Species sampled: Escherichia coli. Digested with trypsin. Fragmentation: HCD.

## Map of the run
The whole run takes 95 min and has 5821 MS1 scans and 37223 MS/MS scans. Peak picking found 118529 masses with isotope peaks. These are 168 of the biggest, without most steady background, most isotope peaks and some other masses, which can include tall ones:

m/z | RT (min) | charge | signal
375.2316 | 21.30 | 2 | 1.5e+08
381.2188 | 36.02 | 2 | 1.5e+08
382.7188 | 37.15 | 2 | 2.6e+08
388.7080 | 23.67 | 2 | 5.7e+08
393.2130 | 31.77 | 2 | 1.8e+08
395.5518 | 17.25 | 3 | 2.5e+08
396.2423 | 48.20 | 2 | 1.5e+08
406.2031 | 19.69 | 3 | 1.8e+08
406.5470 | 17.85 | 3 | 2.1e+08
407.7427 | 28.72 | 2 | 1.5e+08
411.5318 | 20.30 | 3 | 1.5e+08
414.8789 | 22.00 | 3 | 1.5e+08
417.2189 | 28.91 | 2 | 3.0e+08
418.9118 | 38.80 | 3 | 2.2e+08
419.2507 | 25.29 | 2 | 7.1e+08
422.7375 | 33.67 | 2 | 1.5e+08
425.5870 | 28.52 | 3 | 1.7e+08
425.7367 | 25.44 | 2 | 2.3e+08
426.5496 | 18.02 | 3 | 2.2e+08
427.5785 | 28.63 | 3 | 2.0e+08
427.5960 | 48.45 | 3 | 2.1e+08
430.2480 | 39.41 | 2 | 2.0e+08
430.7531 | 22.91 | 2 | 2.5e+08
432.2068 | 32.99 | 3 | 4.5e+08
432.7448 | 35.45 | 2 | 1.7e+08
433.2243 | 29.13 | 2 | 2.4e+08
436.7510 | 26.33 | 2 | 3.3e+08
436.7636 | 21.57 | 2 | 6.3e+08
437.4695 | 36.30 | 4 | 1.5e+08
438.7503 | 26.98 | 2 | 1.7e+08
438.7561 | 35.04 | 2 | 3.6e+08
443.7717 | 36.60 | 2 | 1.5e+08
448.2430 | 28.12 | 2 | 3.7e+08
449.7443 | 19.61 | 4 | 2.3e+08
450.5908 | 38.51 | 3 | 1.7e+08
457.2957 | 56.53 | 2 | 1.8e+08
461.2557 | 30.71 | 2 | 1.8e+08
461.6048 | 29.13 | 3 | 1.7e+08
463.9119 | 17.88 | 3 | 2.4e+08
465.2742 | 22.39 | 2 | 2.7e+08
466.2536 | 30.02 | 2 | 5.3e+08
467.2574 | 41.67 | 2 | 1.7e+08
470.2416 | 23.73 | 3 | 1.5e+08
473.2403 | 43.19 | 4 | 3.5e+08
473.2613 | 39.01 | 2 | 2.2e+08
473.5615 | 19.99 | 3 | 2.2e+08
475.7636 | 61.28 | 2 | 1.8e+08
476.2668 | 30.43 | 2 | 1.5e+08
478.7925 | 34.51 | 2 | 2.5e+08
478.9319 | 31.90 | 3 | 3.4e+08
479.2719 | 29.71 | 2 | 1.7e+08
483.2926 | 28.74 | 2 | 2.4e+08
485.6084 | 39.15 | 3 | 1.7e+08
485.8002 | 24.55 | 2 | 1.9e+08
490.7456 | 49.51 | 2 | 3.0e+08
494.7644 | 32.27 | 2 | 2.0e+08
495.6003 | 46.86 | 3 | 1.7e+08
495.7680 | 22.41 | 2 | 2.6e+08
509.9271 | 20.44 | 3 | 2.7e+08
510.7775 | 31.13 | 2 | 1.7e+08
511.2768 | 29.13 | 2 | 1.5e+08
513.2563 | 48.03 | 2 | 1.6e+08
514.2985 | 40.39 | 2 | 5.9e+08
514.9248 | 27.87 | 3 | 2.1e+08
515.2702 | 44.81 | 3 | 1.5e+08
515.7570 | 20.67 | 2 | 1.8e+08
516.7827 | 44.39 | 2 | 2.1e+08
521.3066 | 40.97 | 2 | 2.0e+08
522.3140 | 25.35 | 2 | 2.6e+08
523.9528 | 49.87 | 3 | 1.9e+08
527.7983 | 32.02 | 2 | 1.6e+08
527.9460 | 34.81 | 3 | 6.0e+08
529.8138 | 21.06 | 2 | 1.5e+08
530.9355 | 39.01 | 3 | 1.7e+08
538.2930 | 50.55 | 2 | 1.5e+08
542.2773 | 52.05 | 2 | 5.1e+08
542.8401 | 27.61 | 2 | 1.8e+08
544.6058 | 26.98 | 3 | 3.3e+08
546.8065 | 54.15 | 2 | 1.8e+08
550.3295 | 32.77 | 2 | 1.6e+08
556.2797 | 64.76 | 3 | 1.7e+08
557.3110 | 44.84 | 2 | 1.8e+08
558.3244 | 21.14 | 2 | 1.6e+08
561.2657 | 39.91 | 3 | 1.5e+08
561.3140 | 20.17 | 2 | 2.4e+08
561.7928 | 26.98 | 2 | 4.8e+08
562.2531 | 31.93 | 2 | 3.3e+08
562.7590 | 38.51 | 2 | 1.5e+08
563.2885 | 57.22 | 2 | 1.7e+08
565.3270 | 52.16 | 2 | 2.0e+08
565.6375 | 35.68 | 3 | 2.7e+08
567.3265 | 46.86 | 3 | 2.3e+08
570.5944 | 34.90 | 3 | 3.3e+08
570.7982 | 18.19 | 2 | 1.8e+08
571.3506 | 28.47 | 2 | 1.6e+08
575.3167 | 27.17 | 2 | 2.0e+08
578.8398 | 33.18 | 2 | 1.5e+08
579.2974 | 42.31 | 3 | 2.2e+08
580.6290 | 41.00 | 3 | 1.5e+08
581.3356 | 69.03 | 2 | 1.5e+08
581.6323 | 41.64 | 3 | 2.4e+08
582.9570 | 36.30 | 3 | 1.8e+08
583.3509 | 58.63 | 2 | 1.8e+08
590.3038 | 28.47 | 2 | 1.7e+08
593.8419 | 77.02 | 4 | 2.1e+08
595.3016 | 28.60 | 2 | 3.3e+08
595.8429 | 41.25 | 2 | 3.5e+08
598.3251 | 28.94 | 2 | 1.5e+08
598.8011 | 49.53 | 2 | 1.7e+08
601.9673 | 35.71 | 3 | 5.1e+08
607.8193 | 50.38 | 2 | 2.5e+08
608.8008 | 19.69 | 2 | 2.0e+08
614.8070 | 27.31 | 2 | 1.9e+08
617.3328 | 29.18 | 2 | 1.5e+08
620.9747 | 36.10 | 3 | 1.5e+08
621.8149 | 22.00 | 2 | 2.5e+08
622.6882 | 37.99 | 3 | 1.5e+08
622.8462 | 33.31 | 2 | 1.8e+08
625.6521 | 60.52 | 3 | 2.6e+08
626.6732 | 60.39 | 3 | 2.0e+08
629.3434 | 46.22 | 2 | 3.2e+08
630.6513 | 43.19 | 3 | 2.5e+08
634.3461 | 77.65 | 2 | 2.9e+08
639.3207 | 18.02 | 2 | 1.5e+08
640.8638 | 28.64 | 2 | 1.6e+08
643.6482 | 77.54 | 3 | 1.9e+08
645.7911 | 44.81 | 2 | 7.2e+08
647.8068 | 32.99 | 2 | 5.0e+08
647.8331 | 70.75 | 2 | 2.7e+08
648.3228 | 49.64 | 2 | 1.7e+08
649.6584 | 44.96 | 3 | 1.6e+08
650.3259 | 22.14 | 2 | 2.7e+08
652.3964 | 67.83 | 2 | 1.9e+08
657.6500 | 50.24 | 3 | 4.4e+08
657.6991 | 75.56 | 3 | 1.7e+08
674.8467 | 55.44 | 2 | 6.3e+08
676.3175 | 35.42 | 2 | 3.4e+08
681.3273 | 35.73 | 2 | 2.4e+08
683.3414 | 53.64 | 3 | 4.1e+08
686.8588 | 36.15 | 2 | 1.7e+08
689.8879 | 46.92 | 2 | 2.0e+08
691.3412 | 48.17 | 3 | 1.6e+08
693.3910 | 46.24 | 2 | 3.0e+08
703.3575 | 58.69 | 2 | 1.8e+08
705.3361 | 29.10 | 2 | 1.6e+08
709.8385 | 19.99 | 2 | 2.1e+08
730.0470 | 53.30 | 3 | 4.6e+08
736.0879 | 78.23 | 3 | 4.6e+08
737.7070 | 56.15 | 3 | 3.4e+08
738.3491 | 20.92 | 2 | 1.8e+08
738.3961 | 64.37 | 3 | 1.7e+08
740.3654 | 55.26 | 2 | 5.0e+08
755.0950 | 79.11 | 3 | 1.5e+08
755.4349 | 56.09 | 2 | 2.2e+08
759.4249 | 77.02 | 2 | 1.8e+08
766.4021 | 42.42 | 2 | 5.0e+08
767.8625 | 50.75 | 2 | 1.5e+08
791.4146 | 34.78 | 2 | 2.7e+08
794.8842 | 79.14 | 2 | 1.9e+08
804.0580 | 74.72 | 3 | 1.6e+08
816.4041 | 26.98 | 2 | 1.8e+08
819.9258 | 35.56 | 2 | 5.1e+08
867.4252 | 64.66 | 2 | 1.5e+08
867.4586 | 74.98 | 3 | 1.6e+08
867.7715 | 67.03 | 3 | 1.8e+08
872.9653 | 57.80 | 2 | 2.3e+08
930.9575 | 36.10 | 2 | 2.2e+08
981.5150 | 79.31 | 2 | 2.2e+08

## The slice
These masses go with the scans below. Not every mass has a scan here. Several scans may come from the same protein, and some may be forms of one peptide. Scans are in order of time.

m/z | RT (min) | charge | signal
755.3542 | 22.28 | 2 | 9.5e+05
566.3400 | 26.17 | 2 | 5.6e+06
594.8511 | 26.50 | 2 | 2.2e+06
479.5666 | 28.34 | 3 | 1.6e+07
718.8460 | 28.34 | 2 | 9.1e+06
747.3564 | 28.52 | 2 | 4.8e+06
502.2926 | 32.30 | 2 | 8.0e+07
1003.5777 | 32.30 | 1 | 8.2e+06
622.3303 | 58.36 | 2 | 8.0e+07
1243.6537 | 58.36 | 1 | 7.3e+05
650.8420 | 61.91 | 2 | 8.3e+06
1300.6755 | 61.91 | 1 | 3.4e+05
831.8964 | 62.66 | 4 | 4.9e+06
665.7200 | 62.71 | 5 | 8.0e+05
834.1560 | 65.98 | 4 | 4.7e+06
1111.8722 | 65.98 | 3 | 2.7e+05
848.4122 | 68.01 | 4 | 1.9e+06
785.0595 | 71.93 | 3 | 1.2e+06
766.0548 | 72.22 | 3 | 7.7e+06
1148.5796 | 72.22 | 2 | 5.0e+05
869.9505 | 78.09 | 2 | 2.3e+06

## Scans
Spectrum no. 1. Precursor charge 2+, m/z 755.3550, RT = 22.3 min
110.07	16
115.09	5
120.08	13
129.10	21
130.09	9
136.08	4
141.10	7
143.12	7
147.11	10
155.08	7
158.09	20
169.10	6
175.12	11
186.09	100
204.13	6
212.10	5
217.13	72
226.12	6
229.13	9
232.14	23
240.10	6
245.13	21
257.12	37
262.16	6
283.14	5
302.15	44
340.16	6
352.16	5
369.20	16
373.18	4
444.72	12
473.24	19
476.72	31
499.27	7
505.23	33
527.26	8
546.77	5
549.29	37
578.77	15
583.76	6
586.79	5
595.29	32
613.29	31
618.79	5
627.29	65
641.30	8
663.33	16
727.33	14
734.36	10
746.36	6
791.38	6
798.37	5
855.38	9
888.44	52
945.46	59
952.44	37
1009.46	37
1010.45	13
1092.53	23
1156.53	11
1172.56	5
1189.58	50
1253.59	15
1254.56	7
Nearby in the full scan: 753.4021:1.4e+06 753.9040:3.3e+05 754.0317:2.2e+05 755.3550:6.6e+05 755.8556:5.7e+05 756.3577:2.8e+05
Annotation: 175.12 = y(1) | 232.14 = y(2) | 369.20 = y(3) | 613.29 = y(5) | 727.33 = y(6) | 798.37 = y(7) | 855.38 = y(8) | 952.44 = y(9) | 476.72 = y(9)++ | 1009.46 = y(10) | 505.23 = y(10)++ | 1156.53 = y(11) | 578.77 = y(11)++ | 1253.59 = y(12) | 627.29 = y(12)++ | 186.09 = b(2) | 257.12 = b(3) | 549.29 = y(5)-CH4SO | 663.33 = y(6)-CH4SO | 888.44 = y(9)-CH4SO | 444.72 = y(9)-CH4SO++ | 945.46 = y(10)-CH4SO | 473.24 = y(10)-CH4SO++ | 1092.53 = y(11)-CH4SO | 546.77 = y(11)-CH4SO++ | 1189.58 = y(12)-CH4SO | 595.29 = y(12)-CH4SO++ | 618.79 = y(12)-NH3++ | 158.09 = a(2) | 229.13 = a(3) | 141.10 = int. AP-CO | 155.08 = int. GP | 169.10 = int. AP | 212.10 = int. NP | 217.13 = int. PF-CO | 226.12 = int. GAP | 245.13 = int. PF | 283.14 = int. ANP | 302.15 = int. PFG | 340.16 = int. PGAN | 373.18 = int. GAPF | 527.26 = int. PFGPGA | 110.07 = imm H | 120.08 = imm F
Peptide matches:
1. (cam)-AGAPFGPGANPM(ox)HGR	70%
Source protein: Formate acetyltransferase 1 (pflB, P09373), if the peptide is right

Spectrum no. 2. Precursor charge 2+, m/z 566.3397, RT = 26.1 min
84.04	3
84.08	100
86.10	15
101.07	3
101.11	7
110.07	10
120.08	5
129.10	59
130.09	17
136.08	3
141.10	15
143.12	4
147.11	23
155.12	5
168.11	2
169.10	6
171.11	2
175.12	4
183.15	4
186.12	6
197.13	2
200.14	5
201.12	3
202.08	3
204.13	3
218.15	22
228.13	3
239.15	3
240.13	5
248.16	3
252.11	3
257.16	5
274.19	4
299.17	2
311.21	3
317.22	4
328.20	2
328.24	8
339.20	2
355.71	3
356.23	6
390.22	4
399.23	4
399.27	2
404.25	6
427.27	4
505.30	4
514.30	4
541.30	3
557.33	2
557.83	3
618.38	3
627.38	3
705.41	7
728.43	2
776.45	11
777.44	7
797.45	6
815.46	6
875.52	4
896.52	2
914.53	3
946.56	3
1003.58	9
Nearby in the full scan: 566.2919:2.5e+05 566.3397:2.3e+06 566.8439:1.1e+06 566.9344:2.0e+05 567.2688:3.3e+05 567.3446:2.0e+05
Annotation: 147.11 = y(1) | 218.15 = y(2) | 317.22 = y(3) | 404.25 = y(4) | 505.30 = y(5) | 618.38 = y(6) | 705.41 = y(7) | 776.45 = y(8) | 875.52 = y(9) | 946.56 = y(10) | 1003.58 = y(11) | 186.12 = b(2) | 257.16 = b(3) | 356.23 = b(4) | 427.27 = b(5) | 514.30 = b(6) | 627.38 = b(7) | 728.43 = b(8) | 815.46 = b(9) | 914.53 = b(10) | 129.10 = y(1)-H2O | 130.09 = y(1)-NH3 | 200.14 = y(2)-H2O | 201.12 = y(2)-NH3 | 168.11 = b(2)-H2O | 169.10 = b(2)-NH3 | 239.15 = b(3)-H2O | 240.13 = b(3)-NH3 | 339.20 = b(4)-NH3 | 355.71 = b(8)-H2O++ | 797.45 = b(9)-H2O | 399.23 = b(9)-H2O++ | 896.52 = b(10)-H2O | 101.11 = a(1) | 328.24 = a(4) | 557.33 = precursor-H2O++ | 557.83 = precursor-NH3++ | 143.12 = int. AV-CO | 171.11 = int. AV | 228.13 = int. GAV | 299.17 = int. GAVA | 84.08 = imm K-NH3 | 86.10 = imm L/I
Peptide matches:
1. KGAVASLTSVAK	99%
Source protein: Formate acetyltransferase 1 (pflB, P09373) (or a close relative)

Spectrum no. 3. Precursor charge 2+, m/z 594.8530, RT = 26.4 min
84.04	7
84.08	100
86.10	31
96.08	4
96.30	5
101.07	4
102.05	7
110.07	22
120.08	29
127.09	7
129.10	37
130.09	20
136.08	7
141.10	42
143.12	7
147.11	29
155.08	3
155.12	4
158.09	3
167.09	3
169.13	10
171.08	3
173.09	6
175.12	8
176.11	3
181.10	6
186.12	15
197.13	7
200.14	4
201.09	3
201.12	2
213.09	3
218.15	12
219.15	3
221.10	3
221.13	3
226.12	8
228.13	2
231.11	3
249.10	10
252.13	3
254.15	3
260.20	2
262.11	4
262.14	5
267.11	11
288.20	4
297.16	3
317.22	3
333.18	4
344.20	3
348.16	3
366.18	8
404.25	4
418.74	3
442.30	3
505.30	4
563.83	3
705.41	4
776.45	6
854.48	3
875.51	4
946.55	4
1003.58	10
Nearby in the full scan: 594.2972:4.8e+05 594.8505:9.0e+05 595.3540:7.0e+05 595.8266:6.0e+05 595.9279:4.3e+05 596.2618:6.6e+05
Relative to scan 2, the neutral mass is about 57.03 Da heavier. Shared peaks include scan 2's y(3), y(4), y(5), y(7), y(8), y(9), y(10) and y(11).
Annotation: 147.11 = y(1) | 218.15 = y(2) | 317.22 = y(3) | 404.25 = y(4) | 505.30 = y(5) | 705.41 = y(7) | 776.45 = y(8) | 875.51 = y(9) | 946.55 = y(10) | 1003.58 = y(11) | 186.12 = b(1) | 129.10 = y(1)-H2O | 130.09 = y(1)-NH3 | 200.14 = y(2)-H2O | 201.12 = y(2)-NH3 | 226.12 = b(2)-NH3 | 297.16 = b(3)-NH3 | 854.48 = b(9)-H2O | 228.13 = int. GAV | 84.08 = imm K-NH3 | 86.10 = imm L/I
Peptide matches:
1. (cam)-KGAVASLTSVAK	80%
2. K(cam)GAVASLTSVAK	5%
The peaks do not settle the modification site.
Source protein: Formate acetyltransferase 1 (pflB, P09373) (or a close relative)

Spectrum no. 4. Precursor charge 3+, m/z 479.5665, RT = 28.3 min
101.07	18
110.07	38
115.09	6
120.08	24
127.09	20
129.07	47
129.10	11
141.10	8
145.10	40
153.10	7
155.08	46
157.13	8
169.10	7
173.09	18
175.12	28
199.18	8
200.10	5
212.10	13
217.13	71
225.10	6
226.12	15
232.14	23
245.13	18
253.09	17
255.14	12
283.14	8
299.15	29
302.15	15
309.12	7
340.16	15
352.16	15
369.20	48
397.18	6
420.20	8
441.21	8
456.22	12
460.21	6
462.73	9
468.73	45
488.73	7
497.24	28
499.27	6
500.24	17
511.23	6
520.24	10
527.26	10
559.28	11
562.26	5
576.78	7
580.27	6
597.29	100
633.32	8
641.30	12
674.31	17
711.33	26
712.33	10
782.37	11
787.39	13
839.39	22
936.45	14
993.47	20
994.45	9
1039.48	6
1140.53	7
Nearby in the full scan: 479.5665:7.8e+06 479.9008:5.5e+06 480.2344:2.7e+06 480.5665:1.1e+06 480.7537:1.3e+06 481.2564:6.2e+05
Annotation: 175.12 = y(1) | 232.14 = y(2) | 369.20 = y(3) | 500.24 = y(4) | 597.29 = y(5) | 299.15 = y(5)++ | 711.33 = y(6) | 782.37 = y(7) | 839.39 = y(8) | 420.20 = y(8)++ | 936.45 = y(9) | 468.73 = y(9)++ | 993.47 = y(10) | 497.24 = y(10)++ | 1140.53 = y(11) | 129.07 = b(2) | 200.10 = b(3) | 580.27 = y(5)-NH3 | 460.21 = y(9)-NH3++ | 488.73 = y(10)-NH3++ | 562.26 = y(11)-NH3++ | 101.07 = a(2) | 127.09 = int. GP-CO | 141.10 = int. AP-CO | 155.08 = int. GP | 169.10 = int. AP | 212.10 = int. NP | 217.13 = int. PF-CO | 226.12 = int. GAP | 245.13 = int. PF | 283.14 = int. ANP | 302.15 = int. PFG | 340.16 = int. PGAN | 456.22 = int. PFGPG | 527.26 = int. PFGPGA | 110.07 = imm H | 120.08 = imm F
Peptide matches:
1. AGAPFGPGANPMHGR	99%
Source protein: Formate acetyltransferase 1 (pflB, P09373)

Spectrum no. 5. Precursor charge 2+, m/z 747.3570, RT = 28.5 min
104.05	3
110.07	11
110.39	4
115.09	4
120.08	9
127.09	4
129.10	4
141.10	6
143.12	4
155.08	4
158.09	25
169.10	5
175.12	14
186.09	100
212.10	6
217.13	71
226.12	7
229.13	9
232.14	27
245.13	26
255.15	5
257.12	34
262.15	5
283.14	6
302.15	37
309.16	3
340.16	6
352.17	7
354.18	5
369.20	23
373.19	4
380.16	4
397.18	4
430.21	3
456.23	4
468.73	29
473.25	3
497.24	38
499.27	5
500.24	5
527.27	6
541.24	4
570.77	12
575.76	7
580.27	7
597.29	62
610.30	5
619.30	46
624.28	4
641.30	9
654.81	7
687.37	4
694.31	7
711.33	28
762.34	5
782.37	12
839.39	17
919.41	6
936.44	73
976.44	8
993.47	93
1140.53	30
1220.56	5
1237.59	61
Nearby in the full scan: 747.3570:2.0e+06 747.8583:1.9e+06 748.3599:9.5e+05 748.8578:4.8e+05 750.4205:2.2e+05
Relative to scan 4, the neutral mass is about 57.02 Da heavier. Recurring here: scan 4's y(6), y(7), y(8), y(9), y(9)++, y(10), y(10)++ and y(11). Moved by the same mass: scan 4's b(2) to 186.09, b(3) to 257.12.
Annotation: 175.12 = y(1) | 232.14 = y(2) | 369.20 = y(3) | 500.24 = y(4) | 597.29 = y(5) | 711.33 = y(6) | 782.37 = y(7) | 839.39 = y(8) | 936.44 = y(9) | 468.73 = y(9)++ | 993.47 = y(10) | 497.24 = y(10)++ | 1140.53 = y(11) | 570.77 = y(11)++ | 1237.59 = y(12) | 619.30 = y(12)++ | 654.81 = y(13)++ | 186.09 = b(2) | 257.12 = b(3) | 354.18 = b(4) | 580.27 = y(5)-NH3 | 694.31 = y(6)-NH3 | 919.41 = y(9)-NH3 | 976.44 = y(10)-NH3 | 1220.56 = y(12)-NH3 | 158.09 = a(2) | 229.13 = a(3) | 127.09 = int. GP-CO | 141.10 = int. AP-CO | 155.08 = int. GP | 169.10 = int. AP | 212.10 = int. NP | 217.13 = int. PF-CO | 226.12 = int. GAP | 245.13 = int. PF | 283.14 = int. ANP | 302.15 = int. PFG | 340.16 = int. PGAN | 373.19 = int. GAPF | 456.23 = int. PFGPG | 104.05 = imm M | 110.07 = imm H | 120.08 = imm F
Peptide matches:
1. (cam)-AGAPFGPGANPMHGR	75%
Source protein: Formate acetyltransferase 1 (pflB, P09373), if the peptide is right

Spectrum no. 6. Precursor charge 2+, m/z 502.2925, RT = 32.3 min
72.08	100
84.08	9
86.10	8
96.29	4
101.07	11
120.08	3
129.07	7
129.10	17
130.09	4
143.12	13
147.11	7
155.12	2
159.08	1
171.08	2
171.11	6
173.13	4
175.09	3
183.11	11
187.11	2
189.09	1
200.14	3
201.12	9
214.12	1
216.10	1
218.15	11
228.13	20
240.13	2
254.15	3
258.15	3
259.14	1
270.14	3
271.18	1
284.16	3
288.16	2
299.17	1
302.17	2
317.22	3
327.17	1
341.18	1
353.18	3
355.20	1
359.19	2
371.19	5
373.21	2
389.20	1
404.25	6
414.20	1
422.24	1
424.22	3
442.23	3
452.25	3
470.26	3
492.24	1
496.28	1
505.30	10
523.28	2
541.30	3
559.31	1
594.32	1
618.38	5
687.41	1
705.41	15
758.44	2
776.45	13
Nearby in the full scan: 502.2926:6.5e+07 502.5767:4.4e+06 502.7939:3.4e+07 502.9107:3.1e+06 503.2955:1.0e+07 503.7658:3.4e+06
Compared with scan 2, this peptide measures about 128.09 Da lighter. The peaks in common include that scan's y(1), y(2), y(3), y(4), y(5), y(6), y(7) and y(8). Shifted by that mass: scan 2's b(3) to 129.07 (b(2) here), b(4) to 228.13 (b(3) here), b(5) to 299.17 (b(4) here).
Annotation: 147.11 = y(1) | 218.15 = y(2) | 317.22 = y(3) | 404.25 = y(4) | 505.30 = y(5) | 618.38 = y(6) | 705.41 = y(7) | 776.45 = y(8) | 129.07 = b(2) | 228.13 = b(3) | 299.17 = b(4) | 129.10 = y(1)-H2O | 130.09 = y(1)-NH3 | 201.12 = y(2)-NH3 | 687.41 = y(7)-H2O | 758.44 = y(8)-H2O | 101.07 = a(2) | 200.14 = a(3) | 271.18 = a(4) | 143.12 = int. AV-CO | 159.08 = int. AS | 171.08 = int. TS-H2O | 171.11 = int. AV | 187.11 = int. SV | 189.09 = int. TS | 240.13 = int. VAS-H2O | 258.15 = int. VAS | 270.14 = int. TSV-H2O | 284.16 = int. SLT-H2O | 288.16 = int. TSV | 302.17 = int. SLT | 359.19 = int. TSVA | 373.21 = int. ASLT | 389.20 = int. SLTS | 72.08 = imm V | 84.08 = imm K-NH3 | 86.10 = imm L/I
Peptide matches:
1. GAVASLTSVAK	99%
Source protein: Formate acetyltransferase 1 (pflB, P09373) (or a close relative)

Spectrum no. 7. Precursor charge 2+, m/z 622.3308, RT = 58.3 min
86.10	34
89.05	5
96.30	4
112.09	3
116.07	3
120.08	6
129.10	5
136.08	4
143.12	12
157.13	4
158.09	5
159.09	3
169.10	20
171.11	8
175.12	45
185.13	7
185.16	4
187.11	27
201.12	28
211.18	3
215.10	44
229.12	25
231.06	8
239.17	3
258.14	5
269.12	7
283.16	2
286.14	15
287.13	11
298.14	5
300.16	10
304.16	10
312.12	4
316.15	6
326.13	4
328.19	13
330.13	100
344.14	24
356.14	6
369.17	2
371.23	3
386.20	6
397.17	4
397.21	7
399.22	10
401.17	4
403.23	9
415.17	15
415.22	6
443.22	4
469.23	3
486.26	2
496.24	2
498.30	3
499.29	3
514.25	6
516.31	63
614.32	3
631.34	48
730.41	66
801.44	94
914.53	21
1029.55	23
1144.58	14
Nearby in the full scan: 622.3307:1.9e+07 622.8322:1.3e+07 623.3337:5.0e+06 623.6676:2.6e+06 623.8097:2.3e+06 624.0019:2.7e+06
Annotation: 175.12 = y(1) | 304.16 = y(2) | 403.23 = y(3) | 516.31 = y(4) | 631.34 = y(5) | 730.41 = y(6) | 801.44 = y(7) | 914.53 = y(8) | 1029.55 = y(9) | 1144.58 = y(10) | 215.10 = b(2) | 330.13 = b(3) | 443.22 = b(4) | 514.25 = b(5) | 158.09 = y(1)-NH3 | 287.13 = y(2)-NH3 | 386.20 = y(3)-NH3 | 499.29 = y(4)-NH3 | 614.32 = y(5)-NH3 | 312.12 = b(3)-H2O | 496.24 = b(5)-H2O | 187.11 = a(2) | 486.26 = a(5) | 143.12 = int. AV-CO | 157.13 = int. LA-CO | 171.11 = int. AV | 185.13 = int. LA | 201.12 = int. DL-CO | 229.12 = int. DL | 231.06 = int. DD | 286.14 = int. AVD | 300.16 = int. DLA | 328.19 = int. VDL | 344.14 = int. DDL | 399.22 = int. DLAV | 86.10 = imm L/I | 112.09 = imm R-NH3
Peptide matches:
1. VDDLAVDLVER	99%
Source protein: Formate acetyltransferase 1 (pflB, P09373)

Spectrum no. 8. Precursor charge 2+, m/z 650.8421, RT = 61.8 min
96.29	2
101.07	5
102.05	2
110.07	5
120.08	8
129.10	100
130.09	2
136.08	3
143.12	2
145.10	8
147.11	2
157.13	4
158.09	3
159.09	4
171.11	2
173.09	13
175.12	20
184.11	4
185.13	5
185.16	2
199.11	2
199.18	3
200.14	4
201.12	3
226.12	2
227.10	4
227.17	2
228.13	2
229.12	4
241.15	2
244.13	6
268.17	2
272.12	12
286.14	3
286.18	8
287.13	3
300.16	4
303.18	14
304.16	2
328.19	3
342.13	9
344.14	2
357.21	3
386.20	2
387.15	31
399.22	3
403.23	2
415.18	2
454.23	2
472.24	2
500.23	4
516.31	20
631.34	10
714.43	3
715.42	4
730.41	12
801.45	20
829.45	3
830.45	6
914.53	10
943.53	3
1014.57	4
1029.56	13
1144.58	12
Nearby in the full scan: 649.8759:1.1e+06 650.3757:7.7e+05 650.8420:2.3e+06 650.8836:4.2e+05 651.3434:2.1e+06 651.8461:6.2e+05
Compared with scan 7, this peptide measures about 57.02 Da heavier. The peaks in common include scan 7's y(3), y(4), y(5), y(6), y(7), y(8), y(9) and y(10). Shifted by that mass: that scan's b(2) to 272.12, b(3) to 387.15, b(4) to 500.23.
Annotation: 175.12 = y(1) | 304.16 = y(2) | 403.23 = y(3) | 516.31 = y(4) | 631.34 = y(5) | 730.41 = y(6) | 801.45 = y(7) | 914.53 = y(8) | 1029.56 = y(9) | 1144.58 = y(10) | 272.12 = b(2) | 387.15 = b(3) | 500.23 = b(4) | 158.09 = y(1)-NH3 | 287.13 = y(2)-NH3 | 386.20 = y(3)-NH3 | 129.10 = a(1) | 244.13 = a(2) | 472.24 = a(4) | 143.12 = int. AV-CO | 157.13 = int. LA-CO | 171.11 = int. AV | 185.13 = int. LA | 201.12 = int. DL-CO | 229.12 = int. DL | 286.14 = int. AVD | 300.16 = int. DLA | 328.19 = int. VDL | 344.14 = int. DDL | 399.22 = int. DLAV | 415.18 = int. DDLA | 102.05 = imm E
Peptide matches:
1. (cam)-VDDLAVDLVER	90%
Source protein: Formate acetyltransferase 1 (pflB, P09373)

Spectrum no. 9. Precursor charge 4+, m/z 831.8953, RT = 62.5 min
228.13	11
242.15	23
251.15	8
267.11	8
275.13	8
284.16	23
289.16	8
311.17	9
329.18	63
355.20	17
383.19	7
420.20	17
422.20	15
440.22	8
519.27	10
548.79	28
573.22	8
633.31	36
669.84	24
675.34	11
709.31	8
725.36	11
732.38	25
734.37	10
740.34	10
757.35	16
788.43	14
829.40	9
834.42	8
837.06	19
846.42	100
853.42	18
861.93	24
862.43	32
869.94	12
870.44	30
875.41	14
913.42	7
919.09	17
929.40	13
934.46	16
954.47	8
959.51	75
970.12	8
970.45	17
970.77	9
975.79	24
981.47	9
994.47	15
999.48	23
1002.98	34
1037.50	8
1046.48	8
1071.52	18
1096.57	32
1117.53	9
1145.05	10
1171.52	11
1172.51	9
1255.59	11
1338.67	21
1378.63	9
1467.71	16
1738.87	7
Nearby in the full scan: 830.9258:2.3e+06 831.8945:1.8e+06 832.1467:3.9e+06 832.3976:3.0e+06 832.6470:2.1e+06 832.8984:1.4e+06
Annotation: 289.16 = y(2) | 420.20 = y(3) | 519.27 = y(4) | 633.31 = y(5) | 732.38 = y(6) | 846.42 = y(7) | 959.51 = y(8) | 1096.57 = y(9) | 548.79 = y(9)++ | 1338.67 = y(12) | 669.84 = y(12)++ | 1467.71 = y(13) | 734.37 = y(13)++ | 834.42 = y(15)++ | 1738.87 = y(16) | 869.94 = y(16)++ | 934.46 = y(17)++ | 1002.98 = y(18)++ | 1071.52 = y(19)++ | 1145.05 = y(20)++ | 837.06 = y(22)+++ | 875.41 = y(23)+++ | 919.09 = y(24)+++ | 975.79 = y(26)+++ | 329.18 = b(3) | 829.40 = y(7)-NH3 | 725.36 = y(13)-H2O++ | 994.47 = y(18)-NH3++ | 311.17 = b(3)-H2O | 383.19 = b(4)-NH3 | 440.22 = b(5)-NH3 | 228.13 = int. NL | 242.15 = int. LAG | 251.15 = int. HL | 267.11 = int. HE | 275.13 = int. HH
Peptide matches:
1. TNLAGLMDGYFHHEASIEGGQHLNVNVMNR	99%
Source protein: Formate acetyltransferase 1 (pflB, P09373)

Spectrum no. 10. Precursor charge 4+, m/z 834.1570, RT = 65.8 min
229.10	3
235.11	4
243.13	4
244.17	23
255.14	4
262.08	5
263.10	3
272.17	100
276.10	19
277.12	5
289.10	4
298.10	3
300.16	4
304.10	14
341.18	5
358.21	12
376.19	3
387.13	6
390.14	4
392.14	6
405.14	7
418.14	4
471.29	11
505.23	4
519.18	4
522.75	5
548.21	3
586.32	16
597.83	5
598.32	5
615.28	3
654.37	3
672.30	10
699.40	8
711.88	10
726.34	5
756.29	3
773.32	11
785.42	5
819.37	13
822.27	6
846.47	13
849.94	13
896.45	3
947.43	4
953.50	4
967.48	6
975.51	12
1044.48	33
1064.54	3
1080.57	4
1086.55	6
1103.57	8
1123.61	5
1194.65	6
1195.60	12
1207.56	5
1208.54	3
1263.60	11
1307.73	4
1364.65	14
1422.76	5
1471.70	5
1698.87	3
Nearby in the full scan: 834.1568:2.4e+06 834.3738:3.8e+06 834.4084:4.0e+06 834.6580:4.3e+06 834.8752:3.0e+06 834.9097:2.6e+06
Annotation: 272.17 = y(2) | 615.28 = y(5) | 672.30 = y(6) | 819.37 = y(7) | 947.43 = y(8) | 1044.48 = y(9) | 522.75 = y(9)++ | 953.50 = b(8) | 1123.61 = b(10) | 1194.65 = b(11) | 597.83 = b(11)++ | 1307.73 = b(12) | 654.37 = b(12)++ | 1422.76 = b(13) | 711.88 = b(13)++ | 785.42 = b(14)++ | 1698.87 = b(15) | 849.94 = b(15)++ | 255.14 = y(2)-NH3 | 235.11 = int. DF-CO | 243.13 = int. EI | 263.10 = int. DF | 277.12 = int. FE | 300.16 = int. AID | 376.19 = int. IDF | 392.14 = int. DFE | 505.23 = int. IDFE | 726.34 = int. PIRDED
Peptide matches:
1. VKPIRDEDGLAIDFEIEGEYPQFGNNDPR	99%
Source protein: Formate acetyltransferase 1 (pflB, P09373)

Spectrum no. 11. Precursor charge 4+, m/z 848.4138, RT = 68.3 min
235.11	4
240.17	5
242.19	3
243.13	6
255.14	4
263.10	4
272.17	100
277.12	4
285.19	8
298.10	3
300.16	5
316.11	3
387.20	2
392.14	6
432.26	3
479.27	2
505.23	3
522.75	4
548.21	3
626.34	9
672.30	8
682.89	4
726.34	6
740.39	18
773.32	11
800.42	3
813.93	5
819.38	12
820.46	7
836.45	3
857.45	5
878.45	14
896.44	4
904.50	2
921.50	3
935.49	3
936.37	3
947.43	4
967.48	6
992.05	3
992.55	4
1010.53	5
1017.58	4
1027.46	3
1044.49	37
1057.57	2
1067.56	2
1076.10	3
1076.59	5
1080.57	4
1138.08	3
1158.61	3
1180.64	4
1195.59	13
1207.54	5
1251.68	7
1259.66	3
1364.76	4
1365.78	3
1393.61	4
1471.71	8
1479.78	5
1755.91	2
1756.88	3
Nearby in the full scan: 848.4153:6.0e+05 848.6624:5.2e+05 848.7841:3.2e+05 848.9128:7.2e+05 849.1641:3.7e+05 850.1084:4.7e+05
Compared with scan 10, the neutral mass is about 57.03 Da heavier. Shared peaks include that scan's y(2), y(6), y(7), y(8), y(9) and y(9)++. Shifted by that mass, divided by the ion's charge: that scan's b(8) to 1010.53, b(10) to 1180.64, b(11) to 1251.68, b(11)++ to 626.34, b(12) to 1364.76.
Annotation: 272.17 = y(2) | 387.20 = y(3) | 672.30 = y(6) | 819.38 = y(7) | 947.43 = y(8) | 1044.49 = y(9) | 522.75 = y(9)++ | 1207.54 = y(10) | 1393.61 = y(12) | 285.19 = b(2) | 1010.53 = b(8) | 1180.64 = b(10) | 1251.68 = b(11) | 626.34 = b(11)++ | 1364.76 = b(12) | 682.89 = b(12)++ | 1479.78 = b(13) | 740.39 = b(13)++ | 813.93 = b(14)++ | 878.45 = b(15)++ | 255.14 = y(2)-NH3 | 1027.46 = y(9)-NH3 | 235.11 = int. DF-CO | 243.13 = int. EI | 263.10 = int. DF | 277.12 = int. FE | 298.10 = int. EGE-H2O | 300.16 = int. AID | 316.11 = int. EGE | 392.14 = int. DFE | 505.23 = int. IDFE | 726.34 = int. PIRDED
Peptide matches:
1. (cam)-VKPIRDEDGLAIDFEIEGEYPQFGNNDPR	65%
2. VK(cam)PIRDEDGLAIDFEIEGEYPQFGNNDPR	10%
The peaks do not settle the modification site.
Source protein: Formate acetyltransferase 1 (pflB, P09373), if the peptide is right

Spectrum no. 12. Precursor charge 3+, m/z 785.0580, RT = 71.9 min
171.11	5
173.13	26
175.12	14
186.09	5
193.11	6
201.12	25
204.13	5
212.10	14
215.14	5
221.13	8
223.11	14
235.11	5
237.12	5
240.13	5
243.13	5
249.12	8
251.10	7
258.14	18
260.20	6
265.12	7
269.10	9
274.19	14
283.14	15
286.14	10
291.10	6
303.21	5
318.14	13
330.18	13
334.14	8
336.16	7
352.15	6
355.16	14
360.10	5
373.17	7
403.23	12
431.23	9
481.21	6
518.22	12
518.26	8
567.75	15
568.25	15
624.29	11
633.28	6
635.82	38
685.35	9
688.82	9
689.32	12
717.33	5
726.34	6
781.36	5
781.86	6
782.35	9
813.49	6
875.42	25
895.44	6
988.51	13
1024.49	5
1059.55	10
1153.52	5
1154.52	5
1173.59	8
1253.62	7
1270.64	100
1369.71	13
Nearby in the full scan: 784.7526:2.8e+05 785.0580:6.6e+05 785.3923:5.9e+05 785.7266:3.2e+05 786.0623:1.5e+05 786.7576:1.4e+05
Annotation: 175.12 = y(1) | 274.19 = y(2) | 403.23 = y(3) | 518.26 = y(4) | 633.28 = y(5) | 875.42 = y(7) | 988.51 = y(8) | 1059.55 = y(9) | 1173.59 = y(10) | 1270.64 = y(11) | 635.82 = y(11)++ | 1369.71 = y(12) | 685.35 = y(12)++ | 286.14 = b(3) | 373.17 = b(4) | 1253.62 = y(11)-NH3 | 355.16 = b(4)-H2O | 518.22 = b(5)-H2O | 258.14 = a(3) | 171.11 = int. GI | 173.13 = int. IS-CO | 186.09 = int. NA | 201.12 = int. IS | 212.10 = int. PN | 221.13 = int. TF-CO | 223.11 = int. SY-CO | 235.11 = int. FS | 237.12 = int. YT-CO | 249.12 = int. TF | 251.10 = int. SY | 265.12 = int. YT | 283.14 = int. PNA | 318.14 = int. TFS-H2O | 334.14 = int. SYT-H2O | 336.16 = int. TFS | 352.15 = int. SYT | 360.10 = int. DDE
Peptide matches:
1. DGISYTFSIVPNALGK(cam)DDEVR	70%
Source protein: Formate acetyltransferase 1 (pflB, P09373), if the peptide is right

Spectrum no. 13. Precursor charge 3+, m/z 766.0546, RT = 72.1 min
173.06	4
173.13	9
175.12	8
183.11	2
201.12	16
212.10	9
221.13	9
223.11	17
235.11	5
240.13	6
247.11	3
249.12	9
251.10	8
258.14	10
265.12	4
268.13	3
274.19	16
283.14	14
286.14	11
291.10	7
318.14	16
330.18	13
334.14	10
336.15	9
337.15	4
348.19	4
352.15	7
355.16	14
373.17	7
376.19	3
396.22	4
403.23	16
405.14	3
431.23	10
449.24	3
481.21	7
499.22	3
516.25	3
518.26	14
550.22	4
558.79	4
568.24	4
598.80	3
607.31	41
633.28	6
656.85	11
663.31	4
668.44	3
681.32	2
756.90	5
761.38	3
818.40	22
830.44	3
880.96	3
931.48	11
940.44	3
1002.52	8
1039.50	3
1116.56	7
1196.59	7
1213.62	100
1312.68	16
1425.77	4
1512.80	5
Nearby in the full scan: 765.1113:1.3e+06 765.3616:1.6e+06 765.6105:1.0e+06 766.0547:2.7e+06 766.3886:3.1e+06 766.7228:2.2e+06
Annotation: 175.12 = y(1) | 274.19 = y(2) | 403.23 = y(3) | 518.26 = y(4) | 633.28 = y(5) | 761.38 = y(6) | 818.40 = y(7) | 931.48 = y(8) | 1002.52 = y(9) | 1116.56 = y(10) | 558.79 = y(10)++ | 1213.62 = y(11) | 607.31 = y(11)++ | 1312.68 = y(12) | 656.85 = y(12)++ | 1425.77 = y(13) | 1512.80 = y(14) | 756.90 = y(14)++ | 830.44 = y(15)++ | 880.96 = y(16)++ | 173.06 = b(2) | 286.14 = b(3) | 373.17 = b(4) | 1196.59 = y(11)-NH3 | 598.80 = y(11)-NH3++ | 268.13 = b(3)-H2O | 355.16 = b(4)-H2O | 258.14 = a(3) | 173.13 = int. IS-CO | 183.11 = int. IS-H2O | 201.12 = int. IS | 212.10 = int. PN | 221.13 = int. TF-CO | 223.11 = int. SY-CO | 235.11 = int. FS | 247.11 = int. YT-H2O | 249.12 = int. TF | 251.10 = int. SY | 265.12 = int. YT | 283.14 = int. PNA | 318.14 = int. TFS-H2O | 330.18 = int. FSI-H2O | 334.14 = int. SYT-H2O | 336.15 = int. TFS | 348.19 = int. FSI | 352.15 = int. SYT | 396.22 = int. PNAL | 449.24 = int. TFSI | 499.22 = int. SYTF
Peptide matches:
1. DGISYTFSIVPNALGKDDEVR	99%
Source protein: Formate acetyltransferase 1 (pflB, P09373)

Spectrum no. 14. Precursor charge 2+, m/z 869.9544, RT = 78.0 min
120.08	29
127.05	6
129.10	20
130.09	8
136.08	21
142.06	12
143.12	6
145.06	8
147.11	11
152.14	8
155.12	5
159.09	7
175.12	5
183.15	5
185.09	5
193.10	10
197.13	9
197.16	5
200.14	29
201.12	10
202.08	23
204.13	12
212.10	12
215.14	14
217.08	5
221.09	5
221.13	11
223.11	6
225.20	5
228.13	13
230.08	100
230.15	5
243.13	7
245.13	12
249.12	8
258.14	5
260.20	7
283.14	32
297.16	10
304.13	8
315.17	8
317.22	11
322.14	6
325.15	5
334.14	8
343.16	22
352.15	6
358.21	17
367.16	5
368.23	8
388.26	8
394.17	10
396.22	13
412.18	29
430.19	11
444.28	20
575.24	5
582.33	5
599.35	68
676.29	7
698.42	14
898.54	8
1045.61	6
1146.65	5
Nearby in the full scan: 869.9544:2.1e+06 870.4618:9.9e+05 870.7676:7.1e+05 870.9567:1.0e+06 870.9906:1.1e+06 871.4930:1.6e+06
Annotation: 147.11 = y(1) | 204.13 = y(2) | 317.22 = y(3) | 388.26 = y(4) | 599.35 = y(6) | 698.42 = y(7) | 898.54 = y(9) | 1045.61 = y(10) | 1146.65 = y(11) | 230.08 = b(2) | 343.16 = b(3) | 430.19 = b(4) | 129.10 = y(1)-H2O | 130.09 = y(1)-NH3 | 582.33 = y(6)-NH3 | 325.15 = b(3)-H2O | 412.18 = b(4)-H2O | 575.24 = b(5)-H2O | 676.29 = b(6)-H2O | 145.06 = a(1) | 202.08 = a(2) | 315.17 = a(3) | 197.13 = int. VP | 201.12 = int. IS | 212.10 = int. PN | 221.13 = int. TF-CO | 249.12 = int. TF | 258.14 = int. GIS | 283.14 = int. PNA | 334.14 = int. SYT-H2O | 352.15 = int. SYT | 396.22 = int. PNAL | 120.08 = imm F | 136.08 = imm Y
Peptide matches:
1. (cam)-DGISYTFSIVPNALGK	70%
Source protein: Formate acetyltransferase 1 (pflB, P09373), if the peptide is right

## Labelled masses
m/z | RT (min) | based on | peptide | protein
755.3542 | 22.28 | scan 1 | (cam)-AGAPFGPGANPM(ox)HGR (uncertain) | pflB, if the peptide is right
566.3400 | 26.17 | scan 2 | KGAVASLTSVAK | pflB (or a close relative)
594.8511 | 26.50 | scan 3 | (cam)-KGAVASLTSVAK (site uncertain) | pflB (or a close relative)
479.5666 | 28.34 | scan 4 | AGAPFGPGANPMHGR | pflB
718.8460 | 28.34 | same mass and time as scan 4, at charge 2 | AGAPFGPGANPMHGR | pflB
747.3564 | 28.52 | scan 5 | (cam)-AGAPFGPGANPMHGR (uncertain) | pflB, if the peptide is right
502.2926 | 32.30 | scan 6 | GAVASLTSVAK | pflB (or a close relative)
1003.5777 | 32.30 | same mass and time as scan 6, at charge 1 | GAVASLTSVAK | pflB (or a close relative)
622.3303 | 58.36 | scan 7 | VDDLAVDLVER | pflB
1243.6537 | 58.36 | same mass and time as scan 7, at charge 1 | VDDLAVDLVER | pflB
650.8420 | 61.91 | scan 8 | (cam)-VDDLAVDLVER | pflB
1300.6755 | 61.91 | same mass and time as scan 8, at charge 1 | (cam)-VDDLAVDLVER | pflB
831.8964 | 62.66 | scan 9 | TNLAGLMDGYFHHEASIEGGQHLNVNVMNR | pflB
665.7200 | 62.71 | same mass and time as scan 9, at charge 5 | TNLAGLMDGYFHHEASIEGGQHLNVNVMNR | pflB
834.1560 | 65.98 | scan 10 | VKPIRDEDGLAIDFEIEGEYPQFGNNDPR | pflB
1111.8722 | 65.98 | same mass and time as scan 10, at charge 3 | VKPIRDEDGLAIDFEIEGEYPQFGNNDPR | pflB
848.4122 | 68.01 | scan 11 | (cam)-VKPIRDEDGLAIDFEIEGEYPQFGNNDPR (uncertain) | pflB, if the peptide is right
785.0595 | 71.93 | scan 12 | DGISYTFSIVPNALGK(cam)DDEVR (uncertain) | pflB, if the peptide is right
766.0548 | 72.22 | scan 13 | DGISYTFSIVPNALGKDDEVR | pflB
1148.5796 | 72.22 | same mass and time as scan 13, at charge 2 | DGISYTFSIVPNALGKDDEVR | pflB
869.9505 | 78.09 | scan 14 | (cam)-DGISYTFSIVPNALGK (uncertain) | pflB, if the peptide is right

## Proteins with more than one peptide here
- Scans 2, 3, 4, 6, 7, 8, 9, 10 and 13: 7 peptides of Formate acetyltransferase 1 (pflB, P09373). These scans cover residues 545-584, 626-640, 643-654, 662-682 and 684-713 of its 760 residues. 2 of the peptides could also come from a close relative. Scans 1, 5, 11, 12 and 14 may belong here too.